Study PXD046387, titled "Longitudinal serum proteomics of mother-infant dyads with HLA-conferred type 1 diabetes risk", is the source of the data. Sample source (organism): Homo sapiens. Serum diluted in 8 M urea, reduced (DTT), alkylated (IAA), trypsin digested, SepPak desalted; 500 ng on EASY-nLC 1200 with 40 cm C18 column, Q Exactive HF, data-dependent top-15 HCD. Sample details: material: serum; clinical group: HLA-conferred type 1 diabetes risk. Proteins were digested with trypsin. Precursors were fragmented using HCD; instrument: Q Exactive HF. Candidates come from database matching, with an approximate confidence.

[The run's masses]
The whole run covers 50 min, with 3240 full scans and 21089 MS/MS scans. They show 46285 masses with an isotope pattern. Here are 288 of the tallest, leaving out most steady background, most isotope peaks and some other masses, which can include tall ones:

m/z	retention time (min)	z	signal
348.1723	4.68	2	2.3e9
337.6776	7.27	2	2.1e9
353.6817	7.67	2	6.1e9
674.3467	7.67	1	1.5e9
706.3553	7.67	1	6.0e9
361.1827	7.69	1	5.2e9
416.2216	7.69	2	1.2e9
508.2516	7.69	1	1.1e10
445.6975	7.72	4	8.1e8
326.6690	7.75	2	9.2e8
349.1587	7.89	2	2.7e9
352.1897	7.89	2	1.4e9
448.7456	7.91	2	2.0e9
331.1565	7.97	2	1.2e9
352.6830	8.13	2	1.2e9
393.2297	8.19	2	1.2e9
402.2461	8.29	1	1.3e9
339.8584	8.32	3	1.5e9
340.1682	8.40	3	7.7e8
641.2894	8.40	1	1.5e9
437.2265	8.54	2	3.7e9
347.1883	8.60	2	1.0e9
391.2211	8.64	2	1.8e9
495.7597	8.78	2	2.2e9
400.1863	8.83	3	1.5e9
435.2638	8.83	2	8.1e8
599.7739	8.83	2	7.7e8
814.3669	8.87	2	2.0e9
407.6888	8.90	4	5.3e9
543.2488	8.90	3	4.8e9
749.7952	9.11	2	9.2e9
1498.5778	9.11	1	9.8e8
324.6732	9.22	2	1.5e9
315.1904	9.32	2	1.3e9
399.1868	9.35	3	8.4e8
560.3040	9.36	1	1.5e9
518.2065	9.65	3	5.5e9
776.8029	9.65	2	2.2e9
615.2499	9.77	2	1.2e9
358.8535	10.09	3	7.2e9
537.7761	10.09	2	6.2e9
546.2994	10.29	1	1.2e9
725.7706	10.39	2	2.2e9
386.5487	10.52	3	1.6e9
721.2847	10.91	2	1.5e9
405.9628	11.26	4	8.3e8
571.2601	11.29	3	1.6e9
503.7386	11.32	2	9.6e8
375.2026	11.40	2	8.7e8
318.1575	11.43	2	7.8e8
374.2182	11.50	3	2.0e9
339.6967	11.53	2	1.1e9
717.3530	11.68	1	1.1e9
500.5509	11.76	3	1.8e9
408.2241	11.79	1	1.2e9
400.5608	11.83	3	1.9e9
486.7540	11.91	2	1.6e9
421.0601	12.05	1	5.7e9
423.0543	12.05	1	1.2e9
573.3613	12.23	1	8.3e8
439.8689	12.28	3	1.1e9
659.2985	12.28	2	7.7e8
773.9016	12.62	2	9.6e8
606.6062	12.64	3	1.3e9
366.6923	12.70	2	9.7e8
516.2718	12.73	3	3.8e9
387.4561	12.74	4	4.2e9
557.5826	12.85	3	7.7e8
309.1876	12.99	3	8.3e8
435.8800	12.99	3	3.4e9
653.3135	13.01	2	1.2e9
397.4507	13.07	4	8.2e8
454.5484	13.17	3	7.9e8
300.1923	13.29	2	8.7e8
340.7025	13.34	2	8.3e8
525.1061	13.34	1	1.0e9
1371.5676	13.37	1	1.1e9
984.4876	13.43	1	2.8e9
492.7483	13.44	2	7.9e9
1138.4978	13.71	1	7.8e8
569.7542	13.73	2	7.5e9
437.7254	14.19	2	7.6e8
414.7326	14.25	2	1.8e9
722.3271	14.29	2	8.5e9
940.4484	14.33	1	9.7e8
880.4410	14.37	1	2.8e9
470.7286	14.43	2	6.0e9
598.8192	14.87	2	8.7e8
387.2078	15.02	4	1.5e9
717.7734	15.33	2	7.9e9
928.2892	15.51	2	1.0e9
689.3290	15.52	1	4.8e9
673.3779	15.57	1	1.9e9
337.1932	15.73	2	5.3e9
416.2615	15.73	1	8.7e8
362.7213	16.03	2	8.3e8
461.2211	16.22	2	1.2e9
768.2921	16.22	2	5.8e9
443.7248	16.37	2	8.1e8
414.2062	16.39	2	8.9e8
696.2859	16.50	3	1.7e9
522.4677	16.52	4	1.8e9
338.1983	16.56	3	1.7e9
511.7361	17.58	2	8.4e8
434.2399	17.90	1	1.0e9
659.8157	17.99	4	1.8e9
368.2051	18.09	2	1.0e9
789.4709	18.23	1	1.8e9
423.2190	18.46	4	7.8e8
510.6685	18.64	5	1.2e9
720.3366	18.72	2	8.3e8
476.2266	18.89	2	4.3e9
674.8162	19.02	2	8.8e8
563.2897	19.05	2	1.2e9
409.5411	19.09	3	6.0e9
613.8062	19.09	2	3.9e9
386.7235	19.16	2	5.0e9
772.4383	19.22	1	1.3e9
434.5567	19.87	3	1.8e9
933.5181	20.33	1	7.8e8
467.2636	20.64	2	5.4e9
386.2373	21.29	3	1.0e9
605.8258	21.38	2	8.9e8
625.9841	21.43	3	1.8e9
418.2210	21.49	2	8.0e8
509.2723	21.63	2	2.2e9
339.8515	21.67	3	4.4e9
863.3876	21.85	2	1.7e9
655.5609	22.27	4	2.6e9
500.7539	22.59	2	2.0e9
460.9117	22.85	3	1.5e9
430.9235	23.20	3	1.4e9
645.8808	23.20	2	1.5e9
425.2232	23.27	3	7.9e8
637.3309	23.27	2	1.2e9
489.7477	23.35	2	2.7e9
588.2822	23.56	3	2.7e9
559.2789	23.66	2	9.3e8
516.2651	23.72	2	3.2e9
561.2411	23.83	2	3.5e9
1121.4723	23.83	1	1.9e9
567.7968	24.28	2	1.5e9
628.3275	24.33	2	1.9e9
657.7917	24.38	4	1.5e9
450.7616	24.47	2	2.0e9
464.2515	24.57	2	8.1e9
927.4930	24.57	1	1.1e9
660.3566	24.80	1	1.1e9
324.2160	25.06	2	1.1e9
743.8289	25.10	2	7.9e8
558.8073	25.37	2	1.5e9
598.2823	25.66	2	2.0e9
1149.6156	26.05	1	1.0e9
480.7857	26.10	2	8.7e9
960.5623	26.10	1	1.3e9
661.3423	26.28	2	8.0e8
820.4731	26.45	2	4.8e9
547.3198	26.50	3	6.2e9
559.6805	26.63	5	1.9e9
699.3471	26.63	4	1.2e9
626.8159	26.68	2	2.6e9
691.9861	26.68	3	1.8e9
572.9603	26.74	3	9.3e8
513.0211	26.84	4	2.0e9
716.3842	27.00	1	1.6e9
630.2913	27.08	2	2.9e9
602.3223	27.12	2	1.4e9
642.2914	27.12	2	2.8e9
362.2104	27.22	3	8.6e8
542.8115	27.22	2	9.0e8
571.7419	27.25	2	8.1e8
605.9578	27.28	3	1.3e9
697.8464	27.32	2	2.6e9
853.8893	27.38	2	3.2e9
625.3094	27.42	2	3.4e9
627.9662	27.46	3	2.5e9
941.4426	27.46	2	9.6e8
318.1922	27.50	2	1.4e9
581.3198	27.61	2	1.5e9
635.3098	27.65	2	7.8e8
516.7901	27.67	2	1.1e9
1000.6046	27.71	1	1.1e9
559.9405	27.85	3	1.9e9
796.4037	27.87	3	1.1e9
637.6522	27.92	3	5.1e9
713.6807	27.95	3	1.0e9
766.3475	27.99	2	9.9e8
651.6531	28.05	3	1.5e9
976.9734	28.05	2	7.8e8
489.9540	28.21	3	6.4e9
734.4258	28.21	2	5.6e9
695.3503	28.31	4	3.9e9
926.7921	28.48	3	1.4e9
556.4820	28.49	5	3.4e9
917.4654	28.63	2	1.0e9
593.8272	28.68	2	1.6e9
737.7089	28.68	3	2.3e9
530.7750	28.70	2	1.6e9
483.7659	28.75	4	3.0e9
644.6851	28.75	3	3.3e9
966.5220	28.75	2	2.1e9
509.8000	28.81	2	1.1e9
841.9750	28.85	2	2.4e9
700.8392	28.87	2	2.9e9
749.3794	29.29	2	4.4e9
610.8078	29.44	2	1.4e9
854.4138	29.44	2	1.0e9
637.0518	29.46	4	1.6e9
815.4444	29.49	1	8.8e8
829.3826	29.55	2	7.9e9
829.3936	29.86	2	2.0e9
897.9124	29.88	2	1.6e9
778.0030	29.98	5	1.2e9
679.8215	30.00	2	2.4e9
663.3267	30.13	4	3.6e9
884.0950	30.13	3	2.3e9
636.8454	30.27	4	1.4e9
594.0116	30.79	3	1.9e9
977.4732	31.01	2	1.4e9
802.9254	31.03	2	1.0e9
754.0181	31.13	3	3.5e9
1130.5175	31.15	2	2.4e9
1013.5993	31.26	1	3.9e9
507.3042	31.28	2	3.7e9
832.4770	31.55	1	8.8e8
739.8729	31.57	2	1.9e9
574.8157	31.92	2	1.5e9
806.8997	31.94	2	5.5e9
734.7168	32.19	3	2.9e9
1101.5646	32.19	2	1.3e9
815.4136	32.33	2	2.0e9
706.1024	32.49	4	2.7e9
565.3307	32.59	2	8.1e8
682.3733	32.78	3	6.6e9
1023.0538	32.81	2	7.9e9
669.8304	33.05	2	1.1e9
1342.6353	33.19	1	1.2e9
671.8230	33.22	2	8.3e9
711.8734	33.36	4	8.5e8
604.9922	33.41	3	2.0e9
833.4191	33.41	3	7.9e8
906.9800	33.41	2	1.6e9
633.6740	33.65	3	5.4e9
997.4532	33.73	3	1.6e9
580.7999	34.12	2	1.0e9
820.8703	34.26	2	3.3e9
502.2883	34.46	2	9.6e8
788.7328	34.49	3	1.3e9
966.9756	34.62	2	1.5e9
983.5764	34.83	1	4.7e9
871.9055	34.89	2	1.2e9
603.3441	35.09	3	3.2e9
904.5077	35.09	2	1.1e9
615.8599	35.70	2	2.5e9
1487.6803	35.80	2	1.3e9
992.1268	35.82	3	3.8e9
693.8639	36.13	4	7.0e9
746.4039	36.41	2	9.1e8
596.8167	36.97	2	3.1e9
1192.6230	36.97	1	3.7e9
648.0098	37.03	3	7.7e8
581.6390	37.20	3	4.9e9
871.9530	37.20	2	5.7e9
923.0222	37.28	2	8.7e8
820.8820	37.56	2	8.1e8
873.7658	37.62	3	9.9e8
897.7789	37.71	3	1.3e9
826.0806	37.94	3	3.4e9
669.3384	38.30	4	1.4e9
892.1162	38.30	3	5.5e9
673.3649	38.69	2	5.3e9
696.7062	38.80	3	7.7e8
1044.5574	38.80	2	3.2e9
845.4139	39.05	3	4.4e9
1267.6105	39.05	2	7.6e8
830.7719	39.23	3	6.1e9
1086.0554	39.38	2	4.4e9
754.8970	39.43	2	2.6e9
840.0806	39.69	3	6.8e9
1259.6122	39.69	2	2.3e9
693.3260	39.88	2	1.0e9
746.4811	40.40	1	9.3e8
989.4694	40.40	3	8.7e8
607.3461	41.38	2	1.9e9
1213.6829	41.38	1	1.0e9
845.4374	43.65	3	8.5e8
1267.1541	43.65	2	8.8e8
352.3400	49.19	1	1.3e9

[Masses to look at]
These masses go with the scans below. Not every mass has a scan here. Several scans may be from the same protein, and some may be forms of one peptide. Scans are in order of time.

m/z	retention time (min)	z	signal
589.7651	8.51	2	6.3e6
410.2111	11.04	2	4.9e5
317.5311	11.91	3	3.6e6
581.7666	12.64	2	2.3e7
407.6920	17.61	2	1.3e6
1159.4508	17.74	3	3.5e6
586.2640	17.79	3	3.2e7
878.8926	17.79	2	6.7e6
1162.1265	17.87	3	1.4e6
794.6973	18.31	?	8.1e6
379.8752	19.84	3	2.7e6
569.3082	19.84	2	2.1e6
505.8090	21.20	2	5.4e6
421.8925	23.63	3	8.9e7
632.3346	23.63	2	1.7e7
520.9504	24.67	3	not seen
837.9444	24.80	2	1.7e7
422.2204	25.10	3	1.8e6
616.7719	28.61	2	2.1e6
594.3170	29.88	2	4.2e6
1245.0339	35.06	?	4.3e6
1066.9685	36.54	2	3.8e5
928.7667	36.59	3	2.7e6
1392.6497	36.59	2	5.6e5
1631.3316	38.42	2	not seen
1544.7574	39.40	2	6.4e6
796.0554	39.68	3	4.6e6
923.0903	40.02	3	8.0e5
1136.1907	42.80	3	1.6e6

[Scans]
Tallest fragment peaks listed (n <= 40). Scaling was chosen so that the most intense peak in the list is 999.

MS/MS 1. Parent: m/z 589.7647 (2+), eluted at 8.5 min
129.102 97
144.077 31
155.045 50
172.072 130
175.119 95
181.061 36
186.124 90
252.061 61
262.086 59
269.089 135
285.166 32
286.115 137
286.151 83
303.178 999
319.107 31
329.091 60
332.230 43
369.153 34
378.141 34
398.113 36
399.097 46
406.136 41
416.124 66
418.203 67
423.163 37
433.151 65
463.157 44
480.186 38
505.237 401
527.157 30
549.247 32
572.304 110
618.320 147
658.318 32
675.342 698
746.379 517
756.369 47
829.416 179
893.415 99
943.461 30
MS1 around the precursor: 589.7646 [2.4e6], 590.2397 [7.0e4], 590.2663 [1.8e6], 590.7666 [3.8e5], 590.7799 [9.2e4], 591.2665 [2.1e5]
Peptide candidates:
1. NGNM(+15.99)AGISDQR, secure, 99%
Protein: Heparin cofactor 2 (SERPIND1, P05546)
Identified fragments: 144.077 a2+, 155.045 b2-NH3+, 172.072 b2+, 175.119 y1+, 262.086 NM(+15.99) internal, 269.089 b3-NH3+, 285.166 y2-H2O+, 286.115 b3+, 286.151 y2-NH3+, 303.178 y2+, 319.107 GNM(+15.99) internal, 369.153 b4-CH4SO+, 416.124 b4-NH3+, 418.203 y3+, 433.151 b4+, 505.237 y4+, 618.320 y5+, 658.318 y6-NH3+, 675.342 y6+, 746.379 y7+, 829.416 y8-CH4SO+, 893.415 y8+, 943.461 y9-CH4SO+

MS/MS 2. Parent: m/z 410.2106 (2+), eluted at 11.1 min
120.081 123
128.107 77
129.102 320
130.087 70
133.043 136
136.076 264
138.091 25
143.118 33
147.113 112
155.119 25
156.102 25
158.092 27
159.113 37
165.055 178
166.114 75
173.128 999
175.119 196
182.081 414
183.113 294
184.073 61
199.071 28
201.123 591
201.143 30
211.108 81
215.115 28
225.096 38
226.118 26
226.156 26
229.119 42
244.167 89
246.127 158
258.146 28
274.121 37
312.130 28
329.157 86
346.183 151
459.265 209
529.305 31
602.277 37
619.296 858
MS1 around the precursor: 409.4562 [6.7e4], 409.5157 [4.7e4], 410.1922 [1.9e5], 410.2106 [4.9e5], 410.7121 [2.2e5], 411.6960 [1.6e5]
Peptide candidates:
1. TVC(+57.02)INGR, probable, 95%
Protein: Complement factor H (CFH, P08603)
Identified fragments: 133.043 imm. C(cam), 158.092 y1-NH3+, 173.128 a2+, 175.119 y1+, 183.113 b2-H2O+, 201.123 b2+, 215.115 y2-NH3+, 246.127 C(+57.02)I-CO internal, 274.121 C(+57.02)I internal, 329.157 y3-NH3+, 346.183 y3+, 459.265 y4+, 602.277 y5-NH3+, 619.296 y5+

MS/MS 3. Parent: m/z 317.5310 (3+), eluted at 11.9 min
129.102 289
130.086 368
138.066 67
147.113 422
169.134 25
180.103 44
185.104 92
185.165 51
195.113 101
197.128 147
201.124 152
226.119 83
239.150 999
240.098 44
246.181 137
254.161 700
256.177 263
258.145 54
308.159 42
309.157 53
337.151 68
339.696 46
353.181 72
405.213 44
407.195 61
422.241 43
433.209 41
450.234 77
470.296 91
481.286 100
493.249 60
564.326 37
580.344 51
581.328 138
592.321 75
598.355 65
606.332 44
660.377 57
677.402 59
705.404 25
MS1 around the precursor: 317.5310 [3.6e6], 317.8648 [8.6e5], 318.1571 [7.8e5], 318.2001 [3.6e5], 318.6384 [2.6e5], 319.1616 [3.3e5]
Peptide candidates:
1. VRPQQ(-17.03)LVK, favoured, 65%
2. VRPQ(-17.03)QLVK, outside chance, 10%
Positional isomers that this scan does not fully resolve.
Protein: Inter-alpha-trypsin inhibitor heavy chain H4 (ITIH4, Q14624), if the peptide is right
Identified fragments (top candidate): 129.102 y1-H2O+, 130.086 y1-NH3+, 147.113 y1+, 226.119 PQ internal, 239.150 b2-NH3+, 240.098 QQ(-17.03) internal, 246.181 y2+, 254.161 RP internal, 256.177 b2+, 337.151 PQQ(-17.03) internal, 339.696 y6-NH3++, 353.181 QQ(-17.03)L internal, 450.234 PQQ(-17.03)L internal, 470.296 y4+, 481.286 b4+, 493.249 RPQQ(-17.03) internal, 564.326 a5+, 581.328 y5-NH3+, 592.321 b5+, 598.355 y5+, 705.404 b6+

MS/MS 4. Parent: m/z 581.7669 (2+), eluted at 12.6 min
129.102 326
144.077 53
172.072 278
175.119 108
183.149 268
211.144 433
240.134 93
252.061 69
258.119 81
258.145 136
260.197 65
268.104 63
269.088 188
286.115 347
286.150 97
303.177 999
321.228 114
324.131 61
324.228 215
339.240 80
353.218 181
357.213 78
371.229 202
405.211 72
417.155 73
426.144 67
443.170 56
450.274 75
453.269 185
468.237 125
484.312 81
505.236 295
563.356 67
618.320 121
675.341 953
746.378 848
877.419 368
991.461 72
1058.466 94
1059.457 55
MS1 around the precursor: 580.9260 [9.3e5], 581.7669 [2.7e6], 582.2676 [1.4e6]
Compared with scan 1, the neutral mass is about 16.00 Da lighter. Recurring here: scan 1's b2+, b3+, y1+, y2+, y4+, y5+, y6+ and y7+. Moved by the same mass: scan 1's b4+ to 417.155, y8+ to 877.419.
Peptide candidates:
1. NGNMAGISDQR, secure, 99%
Protein: Heparin cofactor 2 (SERPIND1, P05546)
Identified fragments: 144.077 a2+, 172.072 b2+, 175.119 y1+, 240.134 GIS-H2O internal, 258.119 a3+, 258.145 GIS internal, 268.104 b3-H2O+, 269.088 b3-NH3+, 286.115 b3+, 286.150 y2-NH3+, 303.177 y2+, 417.155 b4+, 505.236 y4+, 618.320 y5+, 675.341 y6+, 746.378 y7+, 877.419 y8+, 991.461 y9+

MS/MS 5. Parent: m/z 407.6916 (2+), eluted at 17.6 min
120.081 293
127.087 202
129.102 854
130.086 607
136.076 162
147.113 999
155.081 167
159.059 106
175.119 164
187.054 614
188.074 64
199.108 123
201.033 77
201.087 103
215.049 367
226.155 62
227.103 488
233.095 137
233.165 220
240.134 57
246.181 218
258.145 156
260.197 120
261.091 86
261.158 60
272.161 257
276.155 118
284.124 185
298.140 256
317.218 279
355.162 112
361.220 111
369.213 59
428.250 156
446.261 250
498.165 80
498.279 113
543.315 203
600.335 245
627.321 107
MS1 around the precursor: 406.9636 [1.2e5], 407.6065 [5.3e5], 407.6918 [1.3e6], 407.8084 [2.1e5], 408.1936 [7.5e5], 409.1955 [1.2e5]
Peptide candidates:
1. C(+39.99)AGPEAVK, favoured, 75%
Protein: Leucine-rich alpha-2-glycoprotein (LRG1, P02750), if the peptide is right
Identified fragments: 127.087 GP-CO internal, 129.102 y1-H2O+, 130.086 y1-NH3+, 147.113 y1+, 155.081 GP internal, 187.054 a2+, 199.108 PE-CO internal, 201.087 EA internal, 215.049 b2+, 227.103 PE internal, 246.181 y2+, 272.161 y5++, 284.124 GPE internal, 298.140 PEA internal, 317.218 y3+, 355.162 AGPE internal, 428.250 y4-H2O+, 446.261 y4+, 498.165 b5+, 543.315 y5+, 600.335 y6+

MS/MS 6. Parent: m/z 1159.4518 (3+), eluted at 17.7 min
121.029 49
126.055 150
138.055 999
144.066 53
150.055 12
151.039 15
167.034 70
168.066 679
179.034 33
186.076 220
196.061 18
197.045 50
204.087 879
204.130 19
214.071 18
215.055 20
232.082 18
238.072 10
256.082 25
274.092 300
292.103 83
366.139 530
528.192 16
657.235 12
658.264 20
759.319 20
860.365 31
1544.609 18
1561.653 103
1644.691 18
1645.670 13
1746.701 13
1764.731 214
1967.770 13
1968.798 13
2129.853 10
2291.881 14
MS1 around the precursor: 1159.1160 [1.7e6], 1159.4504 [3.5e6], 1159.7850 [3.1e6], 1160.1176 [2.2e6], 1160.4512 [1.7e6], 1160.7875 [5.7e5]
Peptide candidates:
1. ISEEN(+1913.68)ETTC(+57.02)YMGK at M+1, probable, 90%
Protein: Complement factor H (CFH, P08603)
Identified fragments: 138.055 HexNAc fragment oxonium, 144.066 HexNAc fragment oxonium, 168.066 HexNAc-2H2O oxonium, 186.076 HexNAc-H2O oxonium, 204.087 HexNAc oxonium, 204.130 y2+, 274.092 NeuAc-H2O oxonium, 292.103 NeuAc oxonium, 366.139 HexHexNAc oxonium, 528.192 Hex2HexNAc oxonium, 657.235 HexHexNAcNeuAc oxonium, 658.264 y5+, 759.319 y6+, 860.365 y7+, 1561.653 Y0+, 1764.731 Y1+, 1967.770 Y2+, 2129.853 Y3+, 2291.881 Y4+

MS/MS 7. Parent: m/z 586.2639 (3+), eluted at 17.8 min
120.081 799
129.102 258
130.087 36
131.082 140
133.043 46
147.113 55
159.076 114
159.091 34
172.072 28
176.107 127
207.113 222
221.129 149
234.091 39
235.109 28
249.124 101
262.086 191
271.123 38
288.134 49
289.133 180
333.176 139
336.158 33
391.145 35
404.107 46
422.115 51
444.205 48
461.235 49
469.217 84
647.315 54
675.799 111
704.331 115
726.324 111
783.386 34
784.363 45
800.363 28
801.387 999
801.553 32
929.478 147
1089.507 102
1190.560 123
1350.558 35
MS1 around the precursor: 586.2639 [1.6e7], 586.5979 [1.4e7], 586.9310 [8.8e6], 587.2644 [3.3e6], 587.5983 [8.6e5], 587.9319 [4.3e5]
Peptide candidates:
1. ASFTC(+57.02)TC(+57.02)KPGWQGEK, secure, 99%
Protein: Vitamin K-dependent protein S (PROS1, P07225)
Identified fragments: 120.081 imm. F, 129.102 y1-H2O+, 130.087 y1-NH3+, 131.082 a2+, 133.043 imm. C(cam), 147.113 y1+, 159.076 b2+, 159.091 imm. W, 207.113 SF-CO internal, 221.129 FT-CO internal, 234.091 TC(+57.02)-CO internal, 235.109 SF internal, 249.124 FT internal, 262.086 TC(+57.02) internal, 288.134 b3-H2O+, 289.133 C(+57.02)K internal, 333.176 y3+, 336.158 SFT internal, 404.107 C(+57.02)TC(+57.02)-H2O internal, 422.115 C(+57.02)TC(+57.02) internal, 444.205 y4-NH3+, 461.235 y4+, 469.217 PGWQ internal, 647.315 y5+, 675.799 y11++, 704.331 y6+, 726.324 y12++, 784.363 y7-NH3+, 801.387 y7+, 929.478 y8+, 1089.507 y9+, 1190.560 y10+

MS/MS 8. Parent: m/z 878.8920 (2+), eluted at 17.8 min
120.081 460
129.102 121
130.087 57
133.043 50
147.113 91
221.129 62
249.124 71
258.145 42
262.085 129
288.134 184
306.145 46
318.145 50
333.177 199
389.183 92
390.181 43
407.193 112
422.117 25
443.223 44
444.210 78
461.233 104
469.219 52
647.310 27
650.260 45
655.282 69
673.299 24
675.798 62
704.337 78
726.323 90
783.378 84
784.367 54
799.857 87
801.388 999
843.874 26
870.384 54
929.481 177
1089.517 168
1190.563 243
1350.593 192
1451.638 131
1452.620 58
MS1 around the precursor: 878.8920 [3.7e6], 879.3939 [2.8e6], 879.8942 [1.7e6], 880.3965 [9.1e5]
Same neutral mass as scan 7, at another charge and at about the same time. Recurring here: that scan's y5+, y6+, y7+, y8+, y9+, y10+, y11++ and y12++.
Peptide candidates:
1. ASFTC(+57.02)TC(+57.02)KPGWQGEK, secure, 99%
Protein: Vitamin K-dependent protein S (PROS1, P07225)
Identified fragments: 120.081 imm. F, 129.102 y1-H2O+, 130.087 y1-NH3+, 133.043 imm. C(cam), 147.113 y1+, 221.129 FT-CO internal, 249.124 FT internal, 258.145 y2-H2O+, 262.085 TC(+57.02) internal, 288.134 b3-H2O+, 306.145 b3+, 333.177 y3+, 389.183 b4-H2O+, 390.181 TC(+57.02)K internal, 407.193 b4+, 422.117 C(+57.02)TC(+57.02) internal, 443.223 y4-H2O+, 444.210 y4-NH3+, 461.233 y4+, 469.219 PGWQ internal, 647.310 y5+, 650.260 b6-H2O+, 655.282 PGWQGE internal, 675.798 y11++, 704.337 y6+, 726.323 y12++, 783.378 y7-H2O+, 784.367 y7-NH3+, 799.857 y13++, 801.388 y7+, 870.384 parent-NH3++, 929.481 y8+, 1089.517 y9+, 1190.563 y10+, 1350.593 y11+, 1451.638 y12+

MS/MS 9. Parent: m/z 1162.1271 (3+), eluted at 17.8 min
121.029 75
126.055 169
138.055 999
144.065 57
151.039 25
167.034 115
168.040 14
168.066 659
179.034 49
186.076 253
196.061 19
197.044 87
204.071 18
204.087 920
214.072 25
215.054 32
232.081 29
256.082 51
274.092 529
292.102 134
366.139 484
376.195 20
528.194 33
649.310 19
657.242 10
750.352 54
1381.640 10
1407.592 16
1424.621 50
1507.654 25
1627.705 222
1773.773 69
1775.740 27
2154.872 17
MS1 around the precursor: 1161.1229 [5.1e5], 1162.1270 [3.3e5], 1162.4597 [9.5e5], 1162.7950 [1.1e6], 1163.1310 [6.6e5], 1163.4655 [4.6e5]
Peptide candidates:
1. MDGASN(+2059.73)VTC(+57.02)INSR, probable, 90%
Protein: Complement factor H (CFH, P08603)
Identified fragments: 138.055 HexNAc fragment oxonium, 144.065 HexNAc fragment oxonium, 168.066 HexNAc-2H2O oxonium, 186.076 HexNAc-H2O oxonium, 204.087 HexNAc oxonium, 274.092 NeuAc-H2O oxonium, 292.102 NeuAc oxonium, 366.139 HexHexNAc oxonium, 376.195 y3+, 528.194 Hex2HexNAc oxonium, 649.310 y5+, 657.242 HexHexNAcNeuAc oxonium, 750.352 y6+, 1424.621 Y0+, 1627.705 Y1+, 1773.773 Y1+Fuc+, 2154.872 Y4+

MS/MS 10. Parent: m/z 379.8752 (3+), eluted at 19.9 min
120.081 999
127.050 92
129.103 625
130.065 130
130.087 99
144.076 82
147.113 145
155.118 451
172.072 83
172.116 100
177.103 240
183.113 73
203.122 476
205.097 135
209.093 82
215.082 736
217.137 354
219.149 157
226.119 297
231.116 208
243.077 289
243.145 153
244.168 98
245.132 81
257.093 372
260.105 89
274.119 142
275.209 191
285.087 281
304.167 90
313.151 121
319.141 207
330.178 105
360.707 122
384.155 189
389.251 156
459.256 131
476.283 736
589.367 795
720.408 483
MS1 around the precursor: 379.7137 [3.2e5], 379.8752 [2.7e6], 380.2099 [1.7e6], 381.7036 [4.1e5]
Peptide candidates:
1. NGFVMLSNKK, secure, 99%
Protein: Vitamin K-dependent protein S (PROS1, P07225)
Identified fragments: 120.081 imm. F, 129.103 y1-H2O+, 130.087 y1-NH3+, 144.076 a2+, 147.113 y1+, 172.072 b2+, 177.103 GF-CO internal, 203.122 VM-CO internal, 205.097 GF internal, 217.137 ML-CO internal, 231.116 VM internal, 243.145 NK internal, 245.132 ML internal, 275.209 y2+, 304.167 GFV internal, 319.141 b3+, 330.178 SNK internal, 360.707 y6++, 389.251 y3+, 459.256 y4-NH3+, 476.283 y4+, 589.367 y5+, 720.408 y6+

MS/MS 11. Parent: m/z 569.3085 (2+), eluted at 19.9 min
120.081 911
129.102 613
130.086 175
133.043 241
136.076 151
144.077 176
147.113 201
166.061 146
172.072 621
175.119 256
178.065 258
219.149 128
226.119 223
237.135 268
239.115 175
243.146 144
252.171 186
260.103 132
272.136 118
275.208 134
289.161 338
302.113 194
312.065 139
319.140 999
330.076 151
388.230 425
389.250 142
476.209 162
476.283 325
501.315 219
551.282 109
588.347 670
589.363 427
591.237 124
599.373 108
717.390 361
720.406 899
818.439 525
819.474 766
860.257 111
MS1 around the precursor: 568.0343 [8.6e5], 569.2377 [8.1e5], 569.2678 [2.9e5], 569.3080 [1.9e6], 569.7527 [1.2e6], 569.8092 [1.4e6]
The same neutral mass as scan 10, in a different charge state and at about the same time. Shared peaks include that scan's b2+, b3+, y1+, y2+, y3+, y4+, y5+ and y6+.
Peptide candidates:
1. NGFVMLSNKK, secure, 99%
Protein: Vitamin K-dependent protein S (PROS1, P07225)
Identified fragments: 120.081 imm. F, 129.102 y1-H2O+, 130.086 y1-NH3+, 144.077 a2+, 147.113 y1+, 172.072 b2+, 243.146 NK internal, 275.208 y2+, 302.113 b3-NH3+, 319.140 b3+, 389.250 y3+, 476.283 y4+, 589.363 y5+, 720.406 y6+, 819.474 y7+

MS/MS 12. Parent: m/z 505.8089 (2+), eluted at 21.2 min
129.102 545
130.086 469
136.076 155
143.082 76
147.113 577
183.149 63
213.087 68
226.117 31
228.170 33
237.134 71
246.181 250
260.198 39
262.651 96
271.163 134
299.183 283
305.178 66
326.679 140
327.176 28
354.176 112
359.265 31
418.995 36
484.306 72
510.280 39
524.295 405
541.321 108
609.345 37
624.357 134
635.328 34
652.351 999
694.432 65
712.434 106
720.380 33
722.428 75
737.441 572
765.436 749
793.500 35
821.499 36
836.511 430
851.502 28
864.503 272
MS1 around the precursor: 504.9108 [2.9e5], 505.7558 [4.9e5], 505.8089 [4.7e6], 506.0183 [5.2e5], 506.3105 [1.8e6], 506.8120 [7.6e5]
Peptide candidates:
1. (+43.01)-VRPQQLVK, probable, 90%
Protein: Inter-alpha-trypsin inhibitor heavy chain H4 (ITIH4, Q14624)
Identified fragments: 129.102 y1-H2O+, 130.086 y1-NH3+, 143.082 b1+, 147.113 y1+, 226.117 PQ internal, 228.170 y2-H2O+, 246.181 y2+, 262.651 b4++, 299.183 b2+, 326.679 b5++, 354.176 PQQ internal, 359.265 y3+, 510.280 RPQQ internal, 524.295 b4+, 624.357 a5+, 635.328 b5-NH3+, 652.351 b5+, 712.434 y6+, 737.441 a6+, 765.436 b6+, 836.511 a7+, 851.502 y7-NH3+, 864.503 b7+

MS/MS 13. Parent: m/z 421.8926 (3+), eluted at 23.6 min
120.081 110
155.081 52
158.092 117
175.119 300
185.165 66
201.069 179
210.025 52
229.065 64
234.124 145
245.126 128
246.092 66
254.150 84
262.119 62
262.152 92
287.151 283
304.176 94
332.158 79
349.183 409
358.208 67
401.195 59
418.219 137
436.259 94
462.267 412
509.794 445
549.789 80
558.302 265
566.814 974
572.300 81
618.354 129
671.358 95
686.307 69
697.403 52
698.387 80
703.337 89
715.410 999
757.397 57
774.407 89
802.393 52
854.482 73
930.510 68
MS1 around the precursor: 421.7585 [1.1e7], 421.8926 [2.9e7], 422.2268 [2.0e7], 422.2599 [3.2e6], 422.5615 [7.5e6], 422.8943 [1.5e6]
Peptide candidates:
1. MNFRPGVLSSR, secure, 99%
Protein: Inter-alpha-trypsin inhibitor heavy chain H4 (ITIH4, Q14624)
Identified fragments: 120.081 imm. F, 155.081 PG internal, 158.092 y1-NH3+, 175.119 y1+, 229.065 b2-NH3+, 234.124 NF-CO internal, 245.126 y2-NH3+, 246.092 b2+, 254.150 PGV internal, 262.119 NF internal, 262.152 y2+, 304.176 FR internal, 332.158 y3-NH3+, 349.183 y3+, 358.208 y7++, 418.219 NFR internal, 436.259 y8++, 462.267 y4+, 509.794 y9++, 558.302 y10-NH3++, 566.814 y10++, 618.354 y6+, 686.307 b6-NH3+, 697.403 y7-H2O+, 698.387 y7-NH3+, 703.337 b6+, 715.410 y7+, 854.482 y8-NH3+

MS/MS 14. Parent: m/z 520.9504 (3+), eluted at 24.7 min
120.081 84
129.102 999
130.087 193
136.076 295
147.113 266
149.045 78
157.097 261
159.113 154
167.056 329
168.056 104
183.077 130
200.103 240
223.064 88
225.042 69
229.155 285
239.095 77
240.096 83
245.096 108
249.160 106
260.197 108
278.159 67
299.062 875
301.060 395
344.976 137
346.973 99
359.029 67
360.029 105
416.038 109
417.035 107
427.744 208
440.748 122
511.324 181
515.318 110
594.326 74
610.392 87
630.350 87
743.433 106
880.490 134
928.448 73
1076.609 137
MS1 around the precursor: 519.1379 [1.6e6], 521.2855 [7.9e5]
Peptide candidates:
1. GVAQEPVHLDSPAIK, secure, 99%
Protein: Alpha-1B-glycoprotein (A1BG, P04217)
Identified fragments: 129.102 a2+, 130.087 y1-NH3+, 147.113 y1+, 157.097 b2+, 249.160 y5-H2O++, 260.197 y2+, 440.748 y8++, 515.318 y5+, 594.326 y11-H2O++, 630.350 y6+, 743.433 y7+, 880.490 y8+, 1076.609 y10+

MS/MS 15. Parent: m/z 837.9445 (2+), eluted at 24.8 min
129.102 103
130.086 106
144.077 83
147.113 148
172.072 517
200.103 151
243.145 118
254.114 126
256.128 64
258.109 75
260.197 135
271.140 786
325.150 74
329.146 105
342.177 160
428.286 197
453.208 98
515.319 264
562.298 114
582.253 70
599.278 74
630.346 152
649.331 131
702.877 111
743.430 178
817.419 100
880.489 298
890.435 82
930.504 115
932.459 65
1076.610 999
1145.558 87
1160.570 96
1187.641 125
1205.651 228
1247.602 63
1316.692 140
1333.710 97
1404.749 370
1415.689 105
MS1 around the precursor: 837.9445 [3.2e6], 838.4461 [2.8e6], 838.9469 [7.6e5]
Against scan 14, this peptide measures about 114.05 Da heavier. Shared peaks include that scan's y1+, y2+, y5+, y6+, y7+, y8+ and y10+. Moved by the same mass: scan 14's b2+ to 271.140 (b3+ here).
Peptide candidates:
1. NGVAQEPVHLDSPAIK, secure, 99%
Protein: Alpha-1B-glycoprotein (A1BG, P04217)
Identified fragments: 129.102 y1-H2O+, 130.086 y1-NH3+, 144.077 a2+, 147.113 y1+, 172.072 b2+, 200.103 AQ internal, 243.145 a3+, 254.114 b3-NH3+, 256.128 SPA internal, 258.109 QE internal, 260.197 y2+, 271.140 b3+, 325.150 b4-NH3+, 329.146 AQE internal, 342.177 b4+, 428.286 y4+, 453.208 b5-NH3+, 515.319 y5+, 562.298 PVHLD internal, 582.253 b6-NH3+, 599.278 b6+, 630.346 y6+, 649.331 PVHLDS internal, 702.877 y13++, 743.430 y7+, 880.489 y8+, 932.459 b9+, 1076.610 y10+, 1160.570 b11+, 1187.641 y11-H2O+, 1205.651 y11+, 1247.602 b12+, 1316.692 y12-NH3+, 1333.710 y12+, 1404.749 y13+, 1415.689 b14+

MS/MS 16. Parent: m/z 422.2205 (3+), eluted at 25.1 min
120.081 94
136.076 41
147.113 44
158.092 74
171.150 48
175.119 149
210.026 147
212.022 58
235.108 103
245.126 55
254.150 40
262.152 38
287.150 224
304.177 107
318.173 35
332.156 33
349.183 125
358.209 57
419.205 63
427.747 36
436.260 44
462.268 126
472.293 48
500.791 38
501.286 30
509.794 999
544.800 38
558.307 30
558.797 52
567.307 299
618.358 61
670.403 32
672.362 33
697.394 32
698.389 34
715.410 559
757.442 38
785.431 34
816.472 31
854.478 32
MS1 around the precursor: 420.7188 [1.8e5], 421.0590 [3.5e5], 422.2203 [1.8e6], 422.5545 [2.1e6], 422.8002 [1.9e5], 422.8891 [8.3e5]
Relative to scan 13, the neutral mass is about 0.98 Da heavier. The peaks in common include that scan's y2+, y3+, y4+, y6+, y7+, y7++, y8++ and y9++. Moved by the same mass, divided by the ion's charge: that scan's y10++ to 567.307.
Peptide candidates:
1. MN(+0.98)FRPGVLSSR, secure, 99%
Protein: Inter-alpha-trypsin inhibitor heavy chain H4 (ITIH4, Q14624)
Identified fragments: 120.081 imm. F, 158.092 y1-NH3+, 175.119 y1+, 245.126 y2-NH3+, 254.150 PGV internal, 262.152 y2+, 304.177 FR internal, 332.156 y3-NH3+, 349.183 y3+, 358.209 y7++, 419.205 N(+0.98)FR internal, 427.747 y8-NH3++, 436.260 y8++, 462.268 y4+, 500.791 y9-H2O++, 501.286 y9-NH3++, 509.794 y9++, 558.307 y10-H2O++, 558.797 y10-NH3++, 567.307 y10++, 618.358 y6+, 697.394 y7-H2O+, 698.389 y7-NH3+, 715.410 y7+, 854.478 y8-NH3+

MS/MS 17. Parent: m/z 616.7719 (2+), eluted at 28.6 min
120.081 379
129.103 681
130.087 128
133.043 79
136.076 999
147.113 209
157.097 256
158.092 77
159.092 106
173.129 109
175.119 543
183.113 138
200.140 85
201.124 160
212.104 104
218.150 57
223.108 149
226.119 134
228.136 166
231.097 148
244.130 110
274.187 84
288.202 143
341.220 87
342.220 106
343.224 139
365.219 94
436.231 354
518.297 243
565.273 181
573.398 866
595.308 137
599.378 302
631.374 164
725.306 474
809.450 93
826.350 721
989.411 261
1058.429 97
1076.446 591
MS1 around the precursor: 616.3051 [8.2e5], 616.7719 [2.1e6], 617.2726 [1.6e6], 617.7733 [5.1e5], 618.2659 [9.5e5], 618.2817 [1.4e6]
Peptide candidates:
1. (+43.01)-LSYTC(+57.02)EGGFR, probable, 90%
Protein: Complement factor H (CFH, P08603)
Identified fragments: 120.081 imm. F, 129.103 a1+, 133.043 imm. C(cam), 136.076 imm. Y, 157.097 b1+, 158.092 y1-NH3+, 175.119 y1+, 226.119 b2-H2O+, 244.130 b2+, 436.231 y4+, 565.273 y5+, 725.306 y6+, 826.350 y7+, 989.411 y8+, 1058.429 b9+, 1076.446 y9+

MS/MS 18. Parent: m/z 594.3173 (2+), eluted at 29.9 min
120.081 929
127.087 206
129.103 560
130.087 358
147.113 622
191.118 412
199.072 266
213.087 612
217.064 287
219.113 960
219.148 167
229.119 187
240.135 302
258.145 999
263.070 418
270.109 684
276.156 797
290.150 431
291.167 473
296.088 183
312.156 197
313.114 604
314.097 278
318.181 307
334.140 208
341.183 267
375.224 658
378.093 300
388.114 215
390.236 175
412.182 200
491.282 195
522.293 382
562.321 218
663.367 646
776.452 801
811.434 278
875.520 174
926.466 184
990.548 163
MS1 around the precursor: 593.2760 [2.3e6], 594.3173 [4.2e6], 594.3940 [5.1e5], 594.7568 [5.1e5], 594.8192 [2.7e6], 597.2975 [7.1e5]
Peptide candidates:
1. (+43.01)-GPDVLTATVSGK, probable, 90%
Protein: Inter-alpha-trypsin inhibitor heavy chain H4 (ITIH4, Q14624)
Identified fragments: 129.103 y1-H2O+, 130.087 y1-NH3+, 147.113 y1+, 291.167 y3+, 312.156 PDV internal, 313.114 b3+, 390.236 y4+, 412.182 b4+, 491.282 y5+, 562.321 y6+, 663.367 y7+, 776.452 y8+, 875.520 y9+, 990.548 y10+

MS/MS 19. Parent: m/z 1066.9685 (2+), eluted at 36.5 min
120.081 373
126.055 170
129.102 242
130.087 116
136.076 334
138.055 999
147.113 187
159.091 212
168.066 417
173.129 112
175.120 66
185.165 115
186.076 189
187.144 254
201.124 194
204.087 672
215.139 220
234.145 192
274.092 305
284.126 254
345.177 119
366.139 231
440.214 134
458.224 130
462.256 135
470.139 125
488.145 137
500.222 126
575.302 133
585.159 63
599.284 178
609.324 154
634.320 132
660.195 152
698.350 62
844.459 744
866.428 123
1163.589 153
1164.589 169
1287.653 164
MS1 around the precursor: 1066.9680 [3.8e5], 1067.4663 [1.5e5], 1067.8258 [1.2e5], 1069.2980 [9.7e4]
Peptide candidates:
1. (-18.01)-EC(+57.02)DTDGWTNDIPIC(+57.02)EVVK, outside chance, 35%
Protein: Complement factor H (CFH, P08603), if the peptide is right
Identified fragments: 129.102 y1-H2O+, 130.087 y1-NH3+, 147.113 y1+, 159.091 imm. W, 440.214 NDIP internal, 470.139 b4-H2O+, 488.145 b4+, 585.159 b5-H2O+, 599.284 PIC(+57.02)EV internal, 634.320 y5+, 660.195 b6+, 698.350 PIC(+57.02)EVV internal, 844.459 y7+, 1287.653 y11+

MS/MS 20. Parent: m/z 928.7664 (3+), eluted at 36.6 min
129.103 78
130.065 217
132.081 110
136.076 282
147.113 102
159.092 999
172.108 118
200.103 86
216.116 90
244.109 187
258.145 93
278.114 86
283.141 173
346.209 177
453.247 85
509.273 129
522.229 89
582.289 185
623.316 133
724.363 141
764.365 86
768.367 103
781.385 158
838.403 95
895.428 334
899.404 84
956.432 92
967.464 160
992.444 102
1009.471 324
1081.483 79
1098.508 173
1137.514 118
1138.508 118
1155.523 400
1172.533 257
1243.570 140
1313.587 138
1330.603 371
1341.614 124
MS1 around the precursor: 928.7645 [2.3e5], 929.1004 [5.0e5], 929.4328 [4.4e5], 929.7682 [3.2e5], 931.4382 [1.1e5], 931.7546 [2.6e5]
Peptide candidates:
1. QAPGQGLEWMGWISAYNGNTNYAQK, secure, 99%
Protein: Immunoglobulin heavy variable 1-18 (IGHV1-18, A0A0C4DH31)
Identified fragments: 129.103 y1-H2O+, 136.076 imm. Y, 147.113 y1+, 159.092 imm. W, 172.108 a2+, 200.103 b2+, 244.109 GW internal, 258.145 y2-NH3+, 278.114 YN internal, 283.141 PGQ internal, 346.209 y3+, 453.247 PGQGL internal, 509.273 y4+, 522.229 b6-NH3+, 582.289 PGQGLE internal, 623.316 y5+, 724.363 y6+, 764.365 b8-NH3+, 781.385 b8+, 838.403 y7+, 895.428 y8+, 967.464 b9+, 992.444 y9-NH3+, 1009.471 y9+, 1081.483 b10-NH3+, 1098.508 b10+, 1137.514 b11-H2O+, 1138.508 b11-NH3+, 1155.523 b11+, 1172.533 y10+, 1243.570 y11+, 1313.587 y12-NH3+, 1330.603 y12+, 1341.614 b12+

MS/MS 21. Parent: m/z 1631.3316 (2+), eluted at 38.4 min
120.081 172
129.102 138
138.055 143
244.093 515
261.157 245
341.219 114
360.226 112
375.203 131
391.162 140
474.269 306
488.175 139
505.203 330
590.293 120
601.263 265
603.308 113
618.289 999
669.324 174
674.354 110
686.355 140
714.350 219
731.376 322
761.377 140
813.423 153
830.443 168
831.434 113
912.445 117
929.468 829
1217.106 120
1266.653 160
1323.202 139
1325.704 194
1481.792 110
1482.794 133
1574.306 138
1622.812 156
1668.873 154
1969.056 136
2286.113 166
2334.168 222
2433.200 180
Peptide candidates:
1. DQFNLIVFSTEATQWRPSLVPASAENVNK, secure, 99%
Protein: Inter-alpha-trypsin inhibitor heavy chain H4 (ITIH4, Q14624)
Identified fragments: 120.081 imm. F, 129.102 y1-H2O+, 244.093 b2+, 261.157 y2+, 341.219 NLI internal, 360.226 y3+, 375.203 FNL internal, 391.162 b3+, 474.269 y4+, 488.175 b4-NH3+, 505.203 b4+, 590.293 a5+, 601.263 b5-NH3+, 603.308 y5+, 618.289 b5+, 674.354 y6+, 714.350 b6-NH3+, 731.376 b6+, 761.377 y7+, 813.423 b7-NH3+, 830.443 b7+, 912.445 y9-NH3+, 929.468 y9+, 1325.704 y13+, 1481.792 y14+, 1482.794 y14+ isotope, 1622.812 parent-NH3++

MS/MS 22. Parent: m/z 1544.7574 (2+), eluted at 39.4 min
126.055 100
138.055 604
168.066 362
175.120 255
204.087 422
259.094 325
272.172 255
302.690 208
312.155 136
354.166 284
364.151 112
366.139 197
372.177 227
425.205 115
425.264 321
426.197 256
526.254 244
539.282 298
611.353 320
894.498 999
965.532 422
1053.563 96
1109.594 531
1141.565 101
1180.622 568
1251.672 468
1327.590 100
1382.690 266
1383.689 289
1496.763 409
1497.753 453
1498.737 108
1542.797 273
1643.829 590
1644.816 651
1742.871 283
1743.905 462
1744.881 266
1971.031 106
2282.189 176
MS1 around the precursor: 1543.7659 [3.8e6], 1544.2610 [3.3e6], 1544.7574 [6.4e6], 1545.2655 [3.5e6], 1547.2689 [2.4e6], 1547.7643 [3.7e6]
Peptide candidates:
1. EELATFDPVDNIVFNMAAGSAPMQLHLR at M+2, favoured, 65%
2. EELATFDPVDN(+0.98)IVFNMAAGSAPMQLHLR at M+1, outside chance, 25%
The 1 Da shift has two readings: isotope or deamidation.
Protein: Apolipoprotein M (APOM, O95445)
Identified fragments (top candidate): 175.120 y1+, 259.094 b2+, 312.155 DPV internal, 354.166 b3-H2O+, 364.151 TFD internal, 372.177 b3+, 425.205 b4-H2O+, 425.264 y3+, 426.197 PVDN internal, 526.254 b5-H2O+, 539.282 PVDNI internal, 894.498 y7+, 965.532 y8+, 1109.594 y10+, 1180.622 y11+, 1251.672 y12+, 1327.590 b12-NH3+, 1382.690 y13+, 1383.689 y13+ isotope, 1496.763 y14+, 1643.829 y15+, 1742.871 y16+

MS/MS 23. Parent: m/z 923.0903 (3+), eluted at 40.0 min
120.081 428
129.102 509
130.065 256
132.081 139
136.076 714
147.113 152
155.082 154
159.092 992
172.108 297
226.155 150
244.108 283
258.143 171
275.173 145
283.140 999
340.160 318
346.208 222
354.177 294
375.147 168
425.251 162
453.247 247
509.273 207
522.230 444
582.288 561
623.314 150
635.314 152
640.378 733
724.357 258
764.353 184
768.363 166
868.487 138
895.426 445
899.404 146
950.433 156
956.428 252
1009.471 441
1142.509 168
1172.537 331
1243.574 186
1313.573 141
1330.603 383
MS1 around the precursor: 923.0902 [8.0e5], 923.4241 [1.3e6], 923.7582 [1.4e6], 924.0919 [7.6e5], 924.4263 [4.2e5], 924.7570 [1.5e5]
Compared with scan 20, the neutral mass is about 17.03 Da lighter. The peaks in common include that scan's y4+, y5+, y6+, y8+, y9+, y10+, y11+ and y12+. Shifted by that mass: that scan's b8+ to 764.353, b9+ to 950.433.
Peptide candidates:
1. (-17.03)-QAPGQGLEWMGWISAYNGNTNYAQK, secure, 99%
Protein: Immunoglobulin heavy variable 1-18 (IGHV1-18, A0A0C4DH31)
Identified fragments: 129.102 y1-H2O+, 136.076 imm. Y, 147.113 y1+, 155.082 a2+, 159.092 imm. W, 244.108 GW internal, 258.143 y2-NH3+, 275.173 y2+, 283.140 PGQ internal, 340.160 PGQG internal, 346.208 y3+, 354.177 APGQ internal, 375.147 WMG internal, 453.247 PGQGL internal, 509.273 y4+, 522.230 b6+, 582.288 PGQGLE internal, 623.314 y5+, 635.314 b7+, 724.357 y6+, 764.353 b8+, 895.426 y8+, 950.433 b9+, 1009.471 y9+, 1172.537 y10+, 1243.574 y11+, 1313.573 y12-NH3+, 1330.603 y12+

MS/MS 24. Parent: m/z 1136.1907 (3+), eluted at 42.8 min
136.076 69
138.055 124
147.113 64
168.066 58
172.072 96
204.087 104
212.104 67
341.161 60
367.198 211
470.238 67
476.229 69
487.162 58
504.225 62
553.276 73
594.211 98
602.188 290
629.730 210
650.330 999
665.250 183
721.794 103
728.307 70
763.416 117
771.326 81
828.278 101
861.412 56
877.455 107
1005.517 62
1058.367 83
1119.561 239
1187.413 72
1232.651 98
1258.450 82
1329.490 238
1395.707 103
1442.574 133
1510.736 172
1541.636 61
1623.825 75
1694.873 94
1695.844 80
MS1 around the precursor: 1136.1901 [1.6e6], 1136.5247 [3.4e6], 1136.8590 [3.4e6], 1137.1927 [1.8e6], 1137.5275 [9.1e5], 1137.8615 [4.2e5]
Peptide candidates:
1. (+43.01)-QPNC(+57.02)DDPETEEAALVAIDYINQNLPWGYK, probable, 85%
Protein: Alpha-2-HS-glycoprotein (AHSG, P02765)
Identified fragments: 136.076 imm. Y, 147.113 y1+, 172.072 b1+, 212.104 PN internal, 341.161 PWG internal, 367.198 y3+, 470.238 INQN internal, 487.162 PNC(+57.02)D internal, 504.225 PWGY internal, 553.276 y4+, 602.188 PNC(+57.02)DD internal, 650.330 y5+, 763.416 y6+, 877.455 y7+, 1005.517 y8+, 1119.561 y9+, 1232.651 y10+, 1395.707 y11+, 1510.736 y12+, 1623.825 y13+

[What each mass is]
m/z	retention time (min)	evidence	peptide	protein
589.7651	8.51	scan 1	NGNM(+15.99)AGISDQR	SERPIND1
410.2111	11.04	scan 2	TVC(+57.02)INGR	CFH
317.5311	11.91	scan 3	VRPQQ(-17.03)LVK (uncertain)	ITIH4, if the peptide is right
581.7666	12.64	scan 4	NGNMAGISDQR	SERPIND1
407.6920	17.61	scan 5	C(+39.99)AGPEAVK (uncertain)	LRG1, if the peptide is right
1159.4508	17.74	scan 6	ISEEN(+1913.68)ETTC(+57.02)YMGK at M+1	CFH
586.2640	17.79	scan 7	ASFTC(+57.02)TC(+57.02)KPGWQGEK	PROS1
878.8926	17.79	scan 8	ASFTC(+57.02)TC(+57.02)KPGWQGEK	PROS1
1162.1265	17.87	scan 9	MDGASN(+2059.73)VTC(+57.02)INSR	CFH
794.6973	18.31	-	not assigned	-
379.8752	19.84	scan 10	NGFVMLSNKK	PROS1
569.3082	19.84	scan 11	NGFVMLSNKK	PROS1
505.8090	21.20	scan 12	(+43.01)-VRPQQLVK	ITIH4
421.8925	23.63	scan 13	MNFRPGVLSSR	ITIH4
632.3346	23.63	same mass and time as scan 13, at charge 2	MNFRPGVLSSR	ITIH4
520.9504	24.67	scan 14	GVAQEPVHLDSPAIK	A1BG
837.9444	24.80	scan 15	NGVAQEPVHLDSPAIK	A1BG
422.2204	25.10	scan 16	MN(+0.98)FRPGVLSSR	ITIH4
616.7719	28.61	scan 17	(+43.01)-LSYTC(+57.02)EGGFR	CFH
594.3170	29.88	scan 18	(+43.01)-GPDVLTATVSGK	ITIH4
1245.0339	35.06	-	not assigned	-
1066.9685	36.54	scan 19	(-18.01)-EC(+57.02)DTDGWTNDIPIC(+57.02)EVVK (only a guess)	CFH, if the peptide is right
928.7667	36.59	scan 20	QAPGQGLEWMGWISAYNGNTNYAQK	IGHV1-18
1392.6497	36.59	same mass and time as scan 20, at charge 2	QAPGQGLEWMGWISAYNGNTNYAQK	IGHV1-18
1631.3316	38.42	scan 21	DQFNLIVFSTEATQWRPSLVPASAENVNK	ITIH4
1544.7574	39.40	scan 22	EELATFDPVDNIVFNMAAGSAPMQLHLR at M+2 (uncertain)	APOM
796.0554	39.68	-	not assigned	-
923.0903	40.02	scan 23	(-17.03)-QAPGQGLEWMGWISAYNGNTNYAQK	IGHV1-18
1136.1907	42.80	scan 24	(+43.01)-QPNC(+57.02)DDPETEEAALVAIDYINQNLPWGYK	AHSG

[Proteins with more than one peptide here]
- Scans 2, 6, 9 and 17: 4 peptides of Complement factor H (CFH, P08603). These scans cover residues 790-796, 897-919 and 1024-1036 of its 1231 residues. Scan 19 may belong here too.
- Scans 7, 8, 10 and 11: 2 peptides of Vitamin K-dependent protein S (PROS1, P07225). These scans cover residues 139-153 and 188-197 of its 676 residues.
- Scans 12, 13, 16, 18 and 21: 4 peptides of Inter-alpha-trypsin inhibitor heavy chain H4 (ITIH4, Q14624). These scans cover residues 163-170, 308-336, 501-512 and 658-668 of its 930 residues. Scan 3 may belong here too.
- Scans 14 and 15: 2 peptides of Alpha-1B-glycoprotein (A1BG, P04217). These scans cover residues 63-78 of its 495 residues.